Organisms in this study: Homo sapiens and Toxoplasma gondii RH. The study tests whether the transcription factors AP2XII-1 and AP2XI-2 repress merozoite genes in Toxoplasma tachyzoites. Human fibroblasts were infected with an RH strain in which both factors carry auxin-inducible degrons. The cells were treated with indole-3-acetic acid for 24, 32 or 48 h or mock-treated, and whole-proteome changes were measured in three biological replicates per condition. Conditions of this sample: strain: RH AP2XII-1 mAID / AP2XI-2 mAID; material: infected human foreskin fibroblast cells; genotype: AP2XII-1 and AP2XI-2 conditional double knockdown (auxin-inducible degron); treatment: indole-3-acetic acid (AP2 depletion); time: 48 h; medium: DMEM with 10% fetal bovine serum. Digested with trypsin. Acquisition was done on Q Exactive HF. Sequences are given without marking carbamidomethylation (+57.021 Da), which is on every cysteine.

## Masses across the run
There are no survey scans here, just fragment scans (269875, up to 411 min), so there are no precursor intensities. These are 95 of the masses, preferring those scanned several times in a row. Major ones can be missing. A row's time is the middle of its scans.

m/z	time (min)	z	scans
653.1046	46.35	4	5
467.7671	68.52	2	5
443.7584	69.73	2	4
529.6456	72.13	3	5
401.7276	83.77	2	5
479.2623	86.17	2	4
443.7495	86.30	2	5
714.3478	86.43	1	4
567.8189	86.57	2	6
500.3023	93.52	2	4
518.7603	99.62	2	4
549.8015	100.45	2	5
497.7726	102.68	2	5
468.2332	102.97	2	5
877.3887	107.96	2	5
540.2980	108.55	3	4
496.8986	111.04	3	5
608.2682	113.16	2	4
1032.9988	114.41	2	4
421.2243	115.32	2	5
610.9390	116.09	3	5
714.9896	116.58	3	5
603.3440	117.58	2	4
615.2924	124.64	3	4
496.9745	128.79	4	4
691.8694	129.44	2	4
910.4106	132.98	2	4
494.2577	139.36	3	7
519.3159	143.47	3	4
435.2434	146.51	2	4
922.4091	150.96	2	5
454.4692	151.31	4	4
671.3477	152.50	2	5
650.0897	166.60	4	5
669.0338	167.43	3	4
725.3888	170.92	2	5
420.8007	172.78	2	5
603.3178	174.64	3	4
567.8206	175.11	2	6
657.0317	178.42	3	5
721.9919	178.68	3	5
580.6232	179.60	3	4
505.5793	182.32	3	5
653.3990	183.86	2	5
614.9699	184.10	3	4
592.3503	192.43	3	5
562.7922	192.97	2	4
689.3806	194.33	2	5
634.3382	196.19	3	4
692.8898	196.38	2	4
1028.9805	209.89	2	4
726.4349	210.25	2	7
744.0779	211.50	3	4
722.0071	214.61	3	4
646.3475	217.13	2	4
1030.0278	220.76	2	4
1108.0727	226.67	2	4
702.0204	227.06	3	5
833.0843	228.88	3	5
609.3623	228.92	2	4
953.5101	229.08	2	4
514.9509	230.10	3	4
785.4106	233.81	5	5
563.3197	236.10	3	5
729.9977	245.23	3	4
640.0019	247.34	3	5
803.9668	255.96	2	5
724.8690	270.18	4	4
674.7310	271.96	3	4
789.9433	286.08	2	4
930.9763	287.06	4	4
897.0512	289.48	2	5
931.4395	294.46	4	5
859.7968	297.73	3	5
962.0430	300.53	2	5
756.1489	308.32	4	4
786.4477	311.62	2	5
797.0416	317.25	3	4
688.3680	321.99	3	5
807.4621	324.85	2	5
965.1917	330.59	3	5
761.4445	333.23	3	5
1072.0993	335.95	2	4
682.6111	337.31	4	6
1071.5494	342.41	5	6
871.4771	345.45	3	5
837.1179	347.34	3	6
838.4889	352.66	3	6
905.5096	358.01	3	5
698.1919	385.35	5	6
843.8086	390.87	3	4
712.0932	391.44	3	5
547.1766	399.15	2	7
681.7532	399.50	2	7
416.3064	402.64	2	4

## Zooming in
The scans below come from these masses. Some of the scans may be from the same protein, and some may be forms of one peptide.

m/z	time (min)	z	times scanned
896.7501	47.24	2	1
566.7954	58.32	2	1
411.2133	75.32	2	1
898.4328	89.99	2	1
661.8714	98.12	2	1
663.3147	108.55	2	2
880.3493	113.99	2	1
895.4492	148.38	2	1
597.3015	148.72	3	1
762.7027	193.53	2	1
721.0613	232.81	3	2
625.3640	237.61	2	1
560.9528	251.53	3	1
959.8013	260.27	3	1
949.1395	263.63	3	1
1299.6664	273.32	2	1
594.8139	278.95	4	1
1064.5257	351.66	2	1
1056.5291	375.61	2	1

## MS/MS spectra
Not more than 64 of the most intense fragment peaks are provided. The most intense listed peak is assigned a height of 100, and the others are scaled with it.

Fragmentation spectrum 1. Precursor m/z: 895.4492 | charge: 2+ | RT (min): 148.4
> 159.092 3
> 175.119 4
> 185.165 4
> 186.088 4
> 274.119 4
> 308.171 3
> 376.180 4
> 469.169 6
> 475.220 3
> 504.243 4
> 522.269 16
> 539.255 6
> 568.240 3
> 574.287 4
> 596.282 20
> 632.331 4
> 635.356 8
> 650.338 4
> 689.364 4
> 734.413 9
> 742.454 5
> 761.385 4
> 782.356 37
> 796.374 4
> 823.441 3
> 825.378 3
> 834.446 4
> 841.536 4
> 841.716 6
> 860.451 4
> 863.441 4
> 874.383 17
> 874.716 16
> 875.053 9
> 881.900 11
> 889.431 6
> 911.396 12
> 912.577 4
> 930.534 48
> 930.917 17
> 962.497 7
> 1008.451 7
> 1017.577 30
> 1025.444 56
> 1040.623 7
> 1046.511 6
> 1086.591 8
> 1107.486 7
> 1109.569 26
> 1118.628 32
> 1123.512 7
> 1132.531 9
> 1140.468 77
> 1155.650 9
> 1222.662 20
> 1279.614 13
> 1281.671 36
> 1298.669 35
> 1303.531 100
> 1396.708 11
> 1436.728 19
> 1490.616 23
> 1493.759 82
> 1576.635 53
Top hit: SEHDVLFQVTQFPSR, 90%
Source protein: Chondroitin sulfate proteoglycan 4 (CSPG4, Q6UVK1, Homo sapiens)
Ions assigned: y1 175.119, b4 469.169, b5 568.240, y7 834.446, y8 962.497, y9 1109.569, y10 1222.662, y12 1436.728
Probable second peptide in the scan: LVSWYDNEWGYSNR (2+, m/z 894.91): y4 539.255, y5 596.282, y6 782.356, y7 911.396, y8 1025.444, y9 1140.468, y10 1303.531, y12 1576.635

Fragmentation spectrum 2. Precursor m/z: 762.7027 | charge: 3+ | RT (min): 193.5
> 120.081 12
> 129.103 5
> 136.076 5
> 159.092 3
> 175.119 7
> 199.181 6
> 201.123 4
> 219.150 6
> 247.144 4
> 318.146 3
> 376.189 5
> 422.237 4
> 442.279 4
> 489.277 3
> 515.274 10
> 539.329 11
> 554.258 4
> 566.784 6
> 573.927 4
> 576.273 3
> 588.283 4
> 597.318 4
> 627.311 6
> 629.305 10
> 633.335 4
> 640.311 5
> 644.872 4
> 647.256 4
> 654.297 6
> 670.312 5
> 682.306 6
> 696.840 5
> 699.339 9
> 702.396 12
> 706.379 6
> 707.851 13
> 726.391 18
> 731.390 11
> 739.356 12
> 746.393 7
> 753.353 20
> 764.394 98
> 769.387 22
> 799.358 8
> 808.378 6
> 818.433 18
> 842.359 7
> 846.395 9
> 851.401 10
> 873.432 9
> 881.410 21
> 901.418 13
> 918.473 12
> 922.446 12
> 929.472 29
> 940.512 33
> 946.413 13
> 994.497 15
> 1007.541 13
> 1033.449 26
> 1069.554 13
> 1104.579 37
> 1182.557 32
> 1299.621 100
Top hit: no reliable match

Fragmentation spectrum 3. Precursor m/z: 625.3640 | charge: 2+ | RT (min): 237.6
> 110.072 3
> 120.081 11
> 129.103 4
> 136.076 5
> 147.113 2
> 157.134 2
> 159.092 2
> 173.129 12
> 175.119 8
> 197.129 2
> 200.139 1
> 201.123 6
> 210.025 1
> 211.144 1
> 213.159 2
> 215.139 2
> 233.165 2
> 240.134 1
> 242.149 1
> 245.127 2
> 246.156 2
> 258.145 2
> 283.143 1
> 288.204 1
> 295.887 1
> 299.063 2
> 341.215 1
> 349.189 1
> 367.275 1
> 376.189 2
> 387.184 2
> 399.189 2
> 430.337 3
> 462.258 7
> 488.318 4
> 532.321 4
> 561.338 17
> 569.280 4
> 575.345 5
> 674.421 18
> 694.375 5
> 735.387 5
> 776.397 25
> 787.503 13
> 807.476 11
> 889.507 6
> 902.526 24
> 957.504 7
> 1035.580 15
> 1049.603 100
Top hit: TVFDILVLSSR, 99%
Source protein: C2H2-type domain-containing protein (TGRH88_047400, A0A7J6K1C4, Toxoplasma gondii)
Ions assigned: imm. F 120.081, a2 173.129, y1 175.119, b2 201.123, int. LV 213.159, y2-NH3 245.127, y3 349.189, int. FDI 376.189, y5 561.338, y6 674.421, y7 787.503, y8 902.526, y9 1049.603

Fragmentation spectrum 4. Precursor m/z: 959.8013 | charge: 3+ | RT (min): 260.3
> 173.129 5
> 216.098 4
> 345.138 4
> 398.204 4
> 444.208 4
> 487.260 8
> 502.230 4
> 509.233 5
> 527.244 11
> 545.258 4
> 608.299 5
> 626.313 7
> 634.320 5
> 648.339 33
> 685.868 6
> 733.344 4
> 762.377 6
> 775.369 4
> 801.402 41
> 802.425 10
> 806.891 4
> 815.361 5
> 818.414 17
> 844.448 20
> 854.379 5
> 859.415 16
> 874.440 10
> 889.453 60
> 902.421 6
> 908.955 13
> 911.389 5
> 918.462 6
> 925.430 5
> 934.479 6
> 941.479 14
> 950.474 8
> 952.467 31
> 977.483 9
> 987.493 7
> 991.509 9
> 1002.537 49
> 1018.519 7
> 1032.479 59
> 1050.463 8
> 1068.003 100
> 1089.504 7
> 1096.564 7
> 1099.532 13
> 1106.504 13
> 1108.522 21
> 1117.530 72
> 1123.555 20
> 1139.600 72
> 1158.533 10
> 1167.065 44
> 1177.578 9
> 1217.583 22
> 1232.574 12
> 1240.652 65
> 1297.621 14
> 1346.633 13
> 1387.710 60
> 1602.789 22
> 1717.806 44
Top hit: SINTEVVACSVDSQFTHLAW[Dioxidation]INTPR, 85%
Source protein: Peroxiredoxin-4 (PRDX4, Q13162, Homo sapiens)
Ions assigned: a2 173.129, int. NT 216.098, int. NTE 345.138, b4-H2O 398.204, int. NTEV 444.208, y4 487.260, b5-H2O 527.244, b5 545.258, b6-H2O 626.313, y6-NH3 801.402, y6 818.414, y14++ 859.415, y7 889.453, y15++ 908.955, y16++ 952.467, y8 1002.537, y17++ 1032.479, y18++ 1068.003, y19-H2O++ 1108.522, y19++ 1117.530, y9 1139.600, y20++ 1167.065, y10 1240.652, y11 1387.710, y13 1602.789, y14 1717.806

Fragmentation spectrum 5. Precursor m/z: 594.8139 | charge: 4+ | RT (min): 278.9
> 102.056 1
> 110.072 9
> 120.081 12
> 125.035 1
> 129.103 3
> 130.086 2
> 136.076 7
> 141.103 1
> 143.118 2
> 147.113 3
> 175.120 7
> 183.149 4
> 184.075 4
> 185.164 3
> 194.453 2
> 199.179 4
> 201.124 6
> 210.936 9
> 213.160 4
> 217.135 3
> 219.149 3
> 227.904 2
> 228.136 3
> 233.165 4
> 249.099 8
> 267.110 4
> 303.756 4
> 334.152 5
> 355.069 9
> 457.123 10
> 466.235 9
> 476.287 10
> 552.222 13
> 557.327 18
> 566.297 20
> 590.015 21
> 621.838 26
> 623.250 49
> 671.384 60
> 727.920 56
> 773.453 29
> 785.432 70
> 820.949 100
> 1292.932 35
Top hit: AHGGDNALADLVESLRPAAETLR, 90%
Source protein: C2H2-type domain-containing protein (TGRH88_047400, A0A7J6K1C4, Toxoplasma gondii)
Ions assigned: imm. E 102.056, imm. H 110.072, y1 175.120, int. LV-CO 185.164, int. SL 201.124, int. LV 213.160, b6 552.222, y10++ 557.327, y11++ 621.838, b7 623.250, y12++ 671.384, y13++ 727.920, y14++ 785.432, y15++ 820.949

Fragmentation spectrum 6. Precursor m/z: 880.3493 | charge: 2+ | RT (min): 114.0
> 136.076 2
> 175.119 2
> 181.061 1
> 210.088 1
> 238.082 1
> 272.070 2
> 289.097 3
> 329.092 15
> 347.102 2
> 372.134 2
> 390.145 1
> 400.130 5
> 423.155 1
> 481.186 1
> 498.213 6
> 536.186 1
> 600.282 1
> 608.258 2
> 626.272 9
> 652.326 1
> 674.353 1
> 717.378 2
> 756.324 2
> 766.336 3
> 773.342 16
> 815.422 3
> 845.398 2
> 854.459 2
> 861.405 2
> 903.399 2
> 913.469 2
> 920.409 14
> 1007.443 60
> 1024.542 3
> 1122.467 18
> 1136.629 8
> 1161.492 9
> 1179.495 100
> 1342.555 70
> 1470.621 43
Top hit: ECGAYGDSFFQCYR, 99%
Source protein: Uncharacterized protein (BN1205_084115, A0A0F7V7F8, Toxoplasma gondii)
Ions assigned: imm. Y 136.076, y1 175.119, b2-H2O 272.070, int. QC 289.097, b3-H2O 329.092, b3 347.102, b4-H2O 400.130, int. YGDS 423.155, y3-NH3 481.186, y3 498.213, y4-H2O 608.258, y4 626.272, y5 773.342, y6 920.409, y7 1007.443, y8 1122.467, y9-H2O 1161.492, y9 1179.495, y10 1342.555, y12 1470.621

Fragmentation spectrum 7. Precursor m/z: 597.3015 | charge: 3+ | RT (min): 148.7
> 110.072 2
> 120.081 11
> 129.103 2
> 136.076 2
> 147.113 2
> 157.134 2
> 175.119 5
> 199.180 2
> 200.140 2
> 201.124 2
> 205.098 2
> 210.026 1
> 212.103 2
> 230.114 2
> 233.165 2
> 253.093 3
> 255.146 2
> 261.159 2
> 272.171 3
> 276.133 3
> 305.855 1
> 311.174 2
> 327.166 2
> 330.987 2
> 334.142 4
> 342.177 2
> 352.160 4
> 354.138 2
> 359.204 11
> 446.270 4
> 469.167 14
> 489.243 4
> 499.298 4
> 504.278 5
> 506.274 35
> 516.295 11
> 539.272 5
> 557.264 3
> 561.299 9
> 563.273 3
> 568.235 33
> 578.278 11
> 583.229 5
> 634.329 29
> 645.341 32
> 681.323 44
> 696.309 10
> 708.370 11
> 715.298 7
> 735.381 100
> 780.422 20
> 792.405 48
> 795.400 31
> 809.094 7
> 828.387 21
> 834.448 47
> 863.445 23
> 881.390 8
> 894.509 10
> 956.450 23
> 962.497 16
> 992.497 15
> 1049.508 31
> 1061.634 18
Same neutral mass as scan 1, at another charge and at about the same time. The peaks in common include scan 1's b4, b5, y1, y7 and y8.
Top hit: SEHDVLFQVTQFPSR, 98%
Source protein: Chondroitin sulfate proteoglycan 4 (CSPG4, Q6UVK1, Homo sapiens)
Ions assigned: imm. H 110.072, imm. F 120.081, y1 175.119, int. VT 201.124, int. TQ-H2O 212.103, int. TQ 230.114, int. LF-CO 233.165, int. HD 253.093, int. LF 261.159, int. FQ 276.133, y3-NH3 342.177, int. HDV 352.160, b3 354.138, y3 359.204, b4 469.167, y4-NH3 489.243, y4 506.274, b5 568.235, y5 634.329, b6 681.323, y6 735.381, b7 828.387, y7 834.448, b8 956.450, y8 962.497

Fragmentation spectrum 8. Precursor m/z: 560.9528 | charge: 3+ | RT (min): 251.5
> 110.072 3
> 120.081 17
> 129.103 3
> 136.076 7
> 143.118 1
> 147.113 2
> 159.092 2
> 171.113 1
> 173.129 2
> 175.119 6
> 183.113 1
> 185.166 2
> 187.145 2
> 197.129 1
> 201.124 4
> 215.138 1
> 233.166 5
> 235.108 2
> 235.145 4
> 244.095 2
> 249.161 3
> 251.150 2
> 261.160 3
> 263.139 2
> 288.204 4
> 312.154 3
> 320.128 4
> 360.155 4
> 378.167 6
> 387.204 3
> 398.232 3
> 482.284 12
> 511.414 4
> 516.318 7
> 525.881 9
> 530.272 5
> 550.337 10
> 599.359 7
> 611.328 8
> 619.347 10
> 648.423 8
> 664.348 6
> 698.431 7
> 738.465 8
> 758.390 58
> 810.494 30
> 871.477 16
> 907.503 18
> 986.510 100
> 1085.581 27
Top hit: GDFIYVDIFEGHLR, 99%
Source protein: Chondroitin sulfate proteoglycan 4 (CSPG4, Q6UVK1, Homo sapiens)
Ions assigned: imm. H 110.072, imm. F 120.081, imm. Y 136.076, y1 175.119, int. FI-CO 233.166, int. YV-CO 235.145, int. HL 251.150, int. FI 261.160, int. YV 263.139, y2 288.204, b3 320.128, int. YVD 378.167, y4 482.284, y5 611.328, y6 758.390, y7 871.477, y8 986.510, y9 1085.581

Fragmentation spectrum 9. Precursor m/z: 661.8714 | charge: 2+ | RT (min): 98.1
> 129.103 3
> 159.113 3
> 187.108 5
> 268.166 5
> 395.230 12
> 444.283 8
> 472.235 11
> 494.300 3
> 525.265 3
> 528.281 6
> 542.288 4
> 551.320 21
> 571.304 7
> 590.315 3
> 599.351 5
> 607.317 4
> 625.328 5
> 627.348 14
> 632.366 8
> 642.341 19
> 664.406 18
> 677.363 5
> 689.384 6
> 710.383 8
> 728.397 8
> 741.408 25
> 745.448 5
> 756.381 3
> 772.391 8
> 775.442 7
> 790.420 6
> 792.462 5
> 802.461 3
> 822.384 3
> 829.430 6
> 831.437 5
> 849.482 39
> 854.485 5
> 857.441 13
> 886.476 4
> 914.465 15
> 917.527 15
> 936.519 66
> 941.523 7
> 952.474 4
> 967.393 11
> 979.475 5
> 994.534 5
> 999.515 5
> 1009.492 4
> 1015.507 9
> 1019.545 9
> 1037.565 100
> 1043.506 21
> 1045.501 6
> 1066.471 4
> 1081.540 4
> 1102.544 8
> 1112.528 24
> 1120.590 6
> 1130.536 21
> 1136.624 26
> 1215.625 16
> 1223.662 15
Top hit: VSVTSGQLGVFTK, 99%
Source protein: Uncharacterized protein (BN1205_009120, V4Z6P7, Toxoplasma gondii)
Ions assigned: y1-H2O 129.103, a2 159.113, b2 187.108, b3-H2O 268.166, y3 395.230, y4 494.300, y5 551.320, y6 664.406, y7-NH3 775.442, y7 792.462, y8 849.482, y9 936.519, y10-H2O 1019.545, y10 1037.565, y11 1136.624, y12 1223.662
Probable second peptide in the scan: ERELVTEGESIVAVHGMK (3+, m/z 662.01): y4 472.235, b4 528.281, y5 571.304, b5 627.348, y6 642.341, b6 728.397, y7 741.408, b7 857.441, b8 914.465, y9 941.523, b9 1043.506, b10 1130.536

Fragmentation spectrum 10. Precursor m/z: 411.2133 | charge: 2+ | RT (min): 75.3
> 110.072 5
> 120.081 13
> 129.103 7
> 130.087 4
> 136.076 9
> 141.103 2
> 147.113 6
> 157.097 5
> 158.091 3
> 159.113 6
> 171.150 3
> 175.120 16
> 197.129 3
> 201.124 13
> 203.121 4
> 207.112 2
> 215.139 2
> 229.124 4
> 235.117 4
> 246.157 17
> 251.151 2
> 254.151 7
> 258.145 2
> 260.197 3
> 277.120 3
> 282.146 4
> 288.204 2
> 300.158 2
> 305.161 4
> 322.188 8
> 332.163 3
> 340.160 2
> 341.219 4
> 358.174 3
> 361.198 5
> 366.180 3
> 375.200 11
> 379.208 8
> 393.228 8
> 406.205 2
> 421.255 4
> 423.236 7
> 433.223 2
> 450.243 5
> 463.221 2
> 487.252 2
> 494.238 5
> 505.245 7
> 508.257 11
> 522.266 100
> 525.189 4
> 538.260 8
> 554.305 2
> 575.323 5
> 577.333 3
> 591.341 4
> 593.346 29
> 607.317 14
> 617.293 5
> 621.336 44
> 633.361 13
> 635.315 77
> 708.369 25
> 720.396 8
Top hit: [Acetyl]-ASVFEAR, 99%
Source protein: Uncharacterized protein (BN1205_084115, A0A0F7V7F8, Toxoplasma gondii)
Ions assigned: imm. F 120.081, y1-NH3 158.091, y1 175.120, y2 246.157, int. FE 277.120, b3-H2O 282.146, b3 300.158, y3-NH3 358.174, y3 375.200, int. SVFE 463.221, y4-NH3 505.245, y4 522.266, y5 621.336, y6 708.369

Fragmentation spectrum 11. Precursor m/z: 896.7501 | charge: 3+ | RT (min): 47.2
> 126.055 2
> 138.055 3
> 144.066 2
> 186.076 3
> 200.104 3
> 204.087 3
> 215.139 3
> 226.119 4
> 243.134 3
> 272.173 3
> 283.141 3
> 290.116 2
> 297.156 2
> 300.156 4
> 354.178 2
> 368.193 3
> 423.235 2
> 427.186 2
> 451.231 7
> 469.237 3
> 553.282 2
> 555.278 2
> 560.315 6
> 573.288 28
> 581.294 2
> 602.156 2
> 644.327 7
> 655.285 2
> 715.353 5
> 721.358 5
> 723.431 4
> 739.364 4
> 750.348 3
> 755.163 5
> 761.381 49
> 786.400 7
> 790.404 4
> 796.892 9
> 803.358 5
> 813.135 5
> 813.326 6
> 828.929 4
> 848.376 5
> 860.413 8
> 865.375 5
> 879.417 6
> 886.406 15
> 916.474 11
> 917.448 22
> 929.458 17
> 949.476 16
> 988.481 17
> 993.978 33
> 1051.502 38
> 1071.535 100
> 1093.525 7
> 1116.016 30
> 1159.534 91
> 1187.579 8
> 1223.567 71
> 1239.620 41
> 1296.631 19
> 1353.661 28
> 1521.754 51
Top hit: LEGASEDESNSRPVGTAAGGQDVQASR, 90%
Source protein: C2H2-type domain-containing protein (TGRH88_047400, A0A7J6K1C4, Toxoplasma gondii)
Ions assigned: int. QA 200.104, a2 215.139, b2 243.134, b3 300.156, y5 560.315, b8-H2O 813.326, y17++ 828.929, y8 860.413, b18++ 886.406, y9 917.448, y19++ 929.458, y10 988.481, y20++ 993.978, y21++ 1051.502, y22++ 1116.016, y23++ 1159.534, y25++ 1223.567

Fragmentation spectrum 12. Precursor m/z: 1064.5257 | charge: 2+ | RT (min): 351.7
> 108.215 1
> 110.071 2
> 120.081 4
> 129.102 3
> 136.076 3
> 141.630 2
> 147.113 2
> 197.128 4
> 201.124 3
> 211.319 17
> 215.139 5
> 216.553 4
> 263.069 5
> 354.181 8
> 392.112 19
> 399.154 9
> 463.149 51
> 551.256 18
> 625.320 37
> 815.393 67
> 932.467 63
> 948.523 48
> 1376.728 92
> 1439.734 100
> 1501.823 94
Top hit: DM[Oxidation]EALLPLMNM[Oxidation]VIYSIDK, 55%; else DM[Oxidation]EALLPLM[Oxidation]NMVIYSIDK, 35%
Source protein: PAT complex subunit CCDC47 (CCDC47, Q96A33, Homo sapiens)
Ions assigned, assuming the first: y1-H2O 129.102, imm. Y 136.076, y1 147.113, b2 263.069, b3 392.112, b4-CH4SO 399.154, b4 463.149, y5 625.320, y12 1439.734

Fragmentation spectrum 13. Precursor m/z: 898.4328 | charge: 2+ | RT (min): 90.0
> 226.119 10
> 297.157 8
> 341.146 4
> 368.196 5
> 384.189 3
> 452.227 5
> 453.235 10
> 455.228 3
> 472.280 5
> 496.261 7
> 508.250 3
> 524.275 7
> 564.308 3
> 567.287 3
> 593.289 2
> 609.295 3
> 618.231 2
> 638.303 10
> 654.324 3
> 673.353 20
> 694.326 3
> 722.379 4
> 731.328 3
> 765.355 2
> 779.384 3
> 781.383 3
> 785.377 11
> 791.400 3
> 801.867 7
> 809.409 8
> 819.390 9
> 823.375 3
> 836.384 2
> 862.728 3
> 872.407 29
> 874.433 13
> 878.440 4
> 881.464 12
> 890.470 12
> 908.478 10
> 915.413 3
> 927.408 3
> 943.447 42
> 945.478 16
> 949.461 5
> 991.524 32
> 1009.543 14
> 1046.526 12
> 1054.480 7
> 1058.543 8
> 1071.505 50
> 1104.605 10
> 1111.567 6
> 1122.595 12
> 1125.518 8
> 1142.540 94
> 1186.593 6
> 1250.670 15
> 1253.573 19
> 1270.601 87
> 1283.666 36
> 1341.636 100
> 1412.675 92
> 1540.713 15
Top hit: ASPQAAQAQASFWYNR, 99%
Source protein: Uncharacterized protein (BN1205_009120, V4Z6P7, Toxoplasma gondii)
Ions assigned: int. PQ 226.119, int. PQA 297.157, int. PQAA 368.196, b4 384.189, y3 452.227, b5 455.228, b6-H2O 508.250, int. PQAAQA 567.287, y4 638.303, b7 654.324, y5 785.377, y14++ 819.390, b9-NH3 836.384, y6 872.407, y7 943.447, y8-NH3 1054.480, y8 1071.505, y9-NH3 1125.518, y9 1142.540, y10-NH3 1253.573, y10 1270.601, y11 1341.636, y12 1412.675
Probable second peptide in the scan: ILVHSGDSVTIQCPGAIASNPQDVSK (3+, m/z 898.46): y6 673.353, y8 874.433, b12 1250.670, y13 1283.666

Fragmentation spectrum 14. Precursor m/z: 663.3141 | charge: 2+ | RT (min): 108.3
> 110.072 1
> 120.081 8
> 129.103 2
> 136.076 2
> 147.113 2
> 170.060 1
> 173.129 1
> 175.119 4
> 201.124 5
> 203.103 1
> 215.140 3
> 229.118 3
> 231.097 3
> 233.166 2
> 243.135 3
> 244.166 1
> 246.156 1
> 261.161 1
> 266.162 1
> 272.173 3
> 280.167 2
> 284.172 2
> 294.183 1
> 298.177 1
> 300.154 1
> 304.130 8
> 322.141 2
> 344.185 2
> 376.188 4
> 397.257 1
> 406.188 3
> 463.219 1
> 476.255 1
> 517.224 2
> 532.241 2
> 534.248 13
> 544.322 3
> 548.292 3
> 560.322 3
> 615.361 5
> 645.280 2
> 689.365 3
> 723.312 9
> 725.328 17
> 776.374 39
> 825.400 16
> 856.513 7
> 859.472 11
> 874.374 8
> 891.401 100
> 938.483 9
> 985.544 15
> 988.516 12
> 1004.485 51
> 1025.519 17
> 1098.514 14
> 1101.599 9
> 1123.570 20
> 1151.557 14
Top hit: SSFLDLEQCAR, 99%
Source protein: Uncharacterized protein (BN1205_084115, A0A0F7V7F8, Toxoplasma gondii)
Ions assigned: imm. F 120.081, y1 175.119, int. LD-CO 201.124, int. LE-CO 215.140, int. LD 229.118, int. FL-CO 233.166, int. LE 243.135, y2 246.156, int. FL 261.161, b3-H2O 304.130, b3 322.141, int. FLD 376.188, y3 406.188, int. SFLD 463.219, y4-NH3 517.224, b5-H2O 532.241, y4 534.248, y5-H2O 645.280, y6 776.374, y7-NH3 874.374, y7 891.401, y8 1004.485, y9 1151.557
Probable second peptide in the scan: TEIVFTGEKEQLAQAVAR (3+, m/z 664.03): b2 231.097, b3 344.185, y5 544.322, y6 615.361, y9 985.544

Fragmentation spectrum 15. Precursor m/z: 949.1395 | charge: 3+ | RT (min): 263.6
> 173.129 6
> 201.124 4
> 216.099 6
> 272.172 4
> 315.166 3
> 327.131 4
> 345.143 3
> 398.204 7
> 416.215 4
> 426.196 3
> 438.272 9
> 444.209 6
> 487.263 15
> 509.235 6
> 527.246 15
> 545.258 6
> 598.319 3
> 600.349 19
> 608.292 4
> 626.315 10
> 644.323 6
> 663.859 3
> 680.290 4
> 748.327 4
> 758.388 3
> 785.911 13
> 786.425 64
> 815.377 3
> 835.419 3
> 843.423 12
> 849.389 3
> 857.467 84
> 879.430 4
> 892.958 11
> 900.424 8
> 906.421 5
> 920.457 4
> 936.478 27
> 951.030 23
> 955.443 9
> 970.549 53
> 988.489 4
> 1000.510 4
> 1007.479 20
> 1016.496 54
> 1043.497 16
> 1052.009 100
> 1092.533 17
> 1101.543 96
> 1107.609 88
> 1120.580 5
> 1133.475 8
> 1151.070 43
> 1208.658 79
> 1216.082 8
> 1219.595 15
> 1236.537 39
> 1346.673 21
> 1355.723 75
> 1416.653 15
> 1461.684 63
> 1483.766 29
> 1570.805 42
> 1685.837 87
Against scan 4, this peptide measures about 31.99 Da lighter. The peaks in common include that scan's b5 and y4. Shifted by that mass: scan 4's y6 to 786.425, y7 to 857.467, y8 to 970.549, y9 to 1107.609, y10 to 1208.658.
Top hit: SINTEVVACSVDSQFTHLAWINTPR, 99%
Source protein: Peroxiredoxin-4 (PRDX4, Q13162, Homo sapiens)
Ions assigned: a2 173.129, b2 201.124, int. NT 216.099, y2 272.172, b3 315.166, int. NTE-H2O 327.131, int. NTE 345.143, b4-H2O 398.204, b4 416.215, int. NTEV 444.209, y4 487.263, b5-H2O 527.246, b5 545.258, y5 600.349, b6-H2O 626.315, b6 644.323, y13++ 785.911, y6 786.425, y14++ 843.423, y7 857.467, y15++ 892.958, y16++ 936.478, y8 970.549, y17-H2O++ 1007.479, y17++ 1016.496, y18++ 1052.009, y19-H2O++ 1092.533, y19++ 1101.543, y9 1107.609, y20++ 1151.070, y10 1208.658, y11 1355.723, y12 1483.766, y13 1570.805, y14 1685.837

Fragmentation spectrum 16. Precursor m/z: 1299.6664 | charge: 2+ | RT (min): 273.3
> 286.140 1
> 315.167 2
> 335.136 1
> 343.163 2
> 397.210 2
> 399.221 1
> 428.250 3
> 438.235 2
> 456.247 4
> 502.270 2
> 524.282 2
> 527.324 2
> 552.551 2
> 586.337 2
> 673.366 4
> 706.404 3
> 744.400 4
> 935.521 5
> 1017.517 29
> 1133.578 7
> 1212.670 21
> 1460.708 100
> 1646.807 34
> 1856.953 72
Top hit: GDGLLVADPLSVGGTLDAAMASGGPTVR with an M+1 precursor, 90%
Source protein: Uncharacterized protein (BN1205_009120, V4Z6P7, Toxoplasma gondii)
Ions assigned: int. DGL 286.140, a4 315.167, b4 343.163, int. ADPL 397.210, a5 428.250, b5-H2O 438.235, b5 456.247, y6 586.337, y7 673.366, y8 744.400, y11 1017.517, y16 1460.708, y18 1646.807, y20 1856.953

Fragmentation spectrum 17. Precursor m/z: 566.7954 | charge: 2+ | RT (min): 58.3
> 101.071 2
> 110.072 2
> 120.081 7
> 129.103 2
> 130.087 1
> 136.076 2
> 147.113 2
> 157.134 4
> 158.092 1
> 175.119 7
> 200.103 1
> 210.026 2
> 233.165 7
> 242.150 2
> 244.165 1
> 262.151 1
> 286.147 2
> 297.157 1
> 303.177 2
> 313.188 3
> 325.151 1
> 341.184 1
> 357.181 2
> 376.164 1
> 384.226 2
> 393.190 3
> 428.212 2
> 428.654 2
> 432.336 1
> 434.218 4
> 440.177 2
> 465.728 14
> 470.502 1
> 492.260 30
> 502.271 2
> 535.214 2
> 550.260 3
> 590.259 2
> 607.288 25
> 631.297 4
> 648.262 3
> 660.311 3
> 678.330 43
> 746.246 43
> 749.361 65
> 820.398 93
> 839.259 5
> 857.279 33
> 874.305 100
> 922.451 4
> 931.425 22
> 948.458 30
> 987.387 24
Top hit: ALQAAADVMSR, 99%
Source protein: Uncharacterized protein (BN1205_084115, A0A0F7V7F8, Toxoplasma gondii)
Ions assigned: imm. Q 101.071, a2 157.134, y1-NH3 158.092, y1 175.119, int. QA 200.103, int. LQ 242.150, y2 262.151, b3 313.188, y3-NH3 376.164, b4 384.226, y3 393.190, y9-H2O++ 465.728, y4 492.260, y5-NH3 590.259, y5 607.288, y6-H2O 660.311, y6 678.330, y7 749.361, y8 820.398, y9-NH3 931.425, y9 948.458

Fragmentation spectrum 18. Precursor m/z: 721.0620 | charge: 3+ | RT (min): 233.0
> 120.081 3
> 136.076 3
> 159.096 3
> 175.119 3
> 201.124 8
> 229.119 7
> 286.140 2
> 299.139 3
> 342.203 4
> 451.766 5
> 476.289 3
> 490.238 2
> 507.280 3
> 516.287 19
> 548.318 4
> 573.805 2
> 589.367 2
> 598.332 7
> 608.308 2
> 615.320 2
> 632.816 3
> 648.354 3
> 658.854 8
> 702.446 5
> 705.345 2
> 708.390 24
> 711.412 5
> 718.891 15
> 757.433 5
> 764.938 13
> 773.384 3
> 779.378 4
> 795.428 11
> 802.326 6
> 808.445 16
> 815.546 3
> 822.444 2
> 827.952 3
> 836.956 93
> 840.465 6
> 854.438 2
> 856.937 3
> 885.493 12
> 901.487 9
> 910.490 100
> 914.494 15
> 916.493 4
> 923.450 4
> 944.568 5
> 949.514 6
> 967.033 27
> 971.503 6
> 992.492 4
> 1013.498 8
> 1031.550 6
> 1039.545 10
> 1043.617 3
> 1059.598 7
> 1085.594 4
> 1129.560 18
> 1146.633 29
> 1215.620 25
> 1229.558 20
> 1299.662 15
Top hit: DLLFGSIVAVDEPTRPIYR, 99%
Source protein: Chondroitin sulfate proteoglycan 4 (CSPG4, Q6UVK1, Homo sapiens)
Ions assigned: imm. F 120.081, imm. Y 136.076, y1 175.119, a2 201.124, b2 229.119, int. AVD 286.140, b3 342.203, y7++ 451.766, y8-H2O++ 507.280, y8++ 516.287, y4 548.318, y9++ 573.805, b6-H2O 615.320, y11++ 658.854, y12++ 708.390, y14++ 808.445, y15-H2O++ 827.952, y15++ 836.956, y7-NH3 885.493, y16-H2O++ 901.487, y16++ 910.490, y17++ 967.033, y9-NH3 1129.560, y11-NH3 1299.662
Probable second peptide in the scan: YYECDVLPFMEIGSVAHK (3+, m/z 720.01): y6 598.332, y7 711.412, y8 840.465, y9 971.503, y11 1215.620

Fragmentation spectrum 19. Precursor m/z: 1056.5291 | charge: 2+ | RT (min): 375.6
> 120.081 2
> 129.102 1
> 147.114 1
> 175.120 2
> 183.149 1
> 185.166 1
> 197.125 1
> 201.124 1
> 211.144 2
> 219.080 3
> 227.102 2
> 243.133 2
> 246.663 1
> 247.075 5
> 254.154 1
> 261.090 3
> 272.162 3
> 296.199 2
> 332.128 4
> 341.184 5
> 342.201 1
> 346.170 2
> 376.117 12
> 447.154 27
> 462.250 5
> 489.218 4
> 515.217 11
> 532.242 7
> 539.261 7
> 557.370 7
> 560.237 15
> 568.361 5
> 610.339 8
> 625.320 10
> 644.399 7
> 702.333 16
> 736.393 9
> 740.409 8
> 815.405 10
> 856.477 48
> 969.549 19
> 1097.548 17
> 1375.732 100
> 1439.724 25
Top hit: DMEALLPLM[Oxidation]NMVIYSIDK, 45%; else DMEALLPLMNM[Oxidation]VIYSIDK, 45%
Source protein: PAT complex subunit CCDC47 (CCDC47, Q96A33, Homo sapiens)
Ions assigned, assuming the first: y1-H2O 129.102, y1 147.114, a2 219.080, b2 247.075, int. MEA 332.128, b3 376.117, b4 447.154, y4 462.250, a5 532.242, b5 560.237, y5 625.320, int. PLM[Oxidation]NMV 702.333, y12-CH4SO 1375.732, y12 1439.724

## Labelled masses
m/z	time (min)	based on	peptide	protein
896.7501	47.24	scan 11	LEGASEDESNSRPVGTAAGGQDVQASR	C2H2-type domain-containing protein (A0A7J6K1C4)
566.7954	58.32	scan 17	ALQAAADVMSR	Uncharacterized protein (A0A0F7V7F8)
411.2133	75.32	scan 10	[Acetyl]-ASVFEAR	Uncharacterized protein (A0A0F7V7F8)
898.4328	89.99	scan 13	ASPQAAQAQASFWYNR	Uncharacterized protein (V4Z6P7)
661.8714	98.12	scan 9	VSVTSGQLGVFTK	Uncharacterized protein (V4Z6P7)
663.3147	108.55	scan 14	SSFLDLEQCAR	Uncharacterized protein (A0A0F7V7F8)
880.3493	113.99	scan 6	ECGAYGDSFFQCYR	Uncharacterized protein (A0A0F7V7F8)
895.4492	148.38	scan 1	SEHDVLFQVTQFPSR	CSPG4
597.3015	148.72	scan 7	SEHDVLFQVTQFPSR	CSPG4
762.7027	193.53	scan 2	unknown	-
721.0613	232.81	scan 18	DLLFGSIVAVDEPTRPIYR	CSPG4
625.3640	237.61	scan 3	TVFDILVLSSR	C2H2-type domain-containing protein (A0A7J6K1C4)
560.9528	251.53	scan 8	GDFIYVDIFEGHLR	CSPG4
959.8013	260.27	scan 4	SINTEVVACSVDSQFTHLAW[Dioxidation]INTPR	PRDX4
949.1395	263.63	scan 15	SINTEVVACSVDSQFTHLAWINTPR	PRDX4
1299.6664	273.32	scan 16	GDGLLVADPLSVGGTLDAAMASGGPTVR with an M+1 precursor	Uncharacterized protein (V4Z6P7)
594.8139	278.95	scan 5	AHGGDNALADLVESLRPAAETLR	C2H2-type domain-containing protein (A0A7J6K1C4)
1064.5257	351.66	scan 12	DM[Oxidation]EALLPLMNM[Oxidation]VIYSIDK (site uncertain)	CCDC47
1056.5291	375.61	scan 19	DMEALLPLM[Oxidation]NMVIYSIDK (site uncertain)	CCDC47

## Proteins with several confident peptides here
- Scans 1, 7, 8 and 18: 3 peptides of Chondroitin sulfate proteoglycan 4 (CSPG4, Q6UVK1, Homo sapiens). These scans cover residues 248-261, 1062-1080 and 1743-1757 of its 2322 residues.
- Scans 3, 5 and 11: 3 peptides of C2H2-type domain-containing protein (TGRH88_047400, A0A7J6K1C4, Toxoplasma gondii). These scans cover residues 64-90, 1370-1380 and 3426-3448 of its 3769 residues.
- Scans 6, 10, 14 and 17: 4 peptides of Uncharacterized protein (BN1205_084115, A0A0F7V7F8, Toxoplasma gondii). These scans cover residues 2-19 and 37-61 of its 92 residues.
- Scans 9, 13 and 16: 3 peptides of Uncharacterized protein (BN1205_009120, V4Z6P7, Toxoplasma gondii). These scans cover residues 44-71, 177-189 and 202-217 of its 275 residues.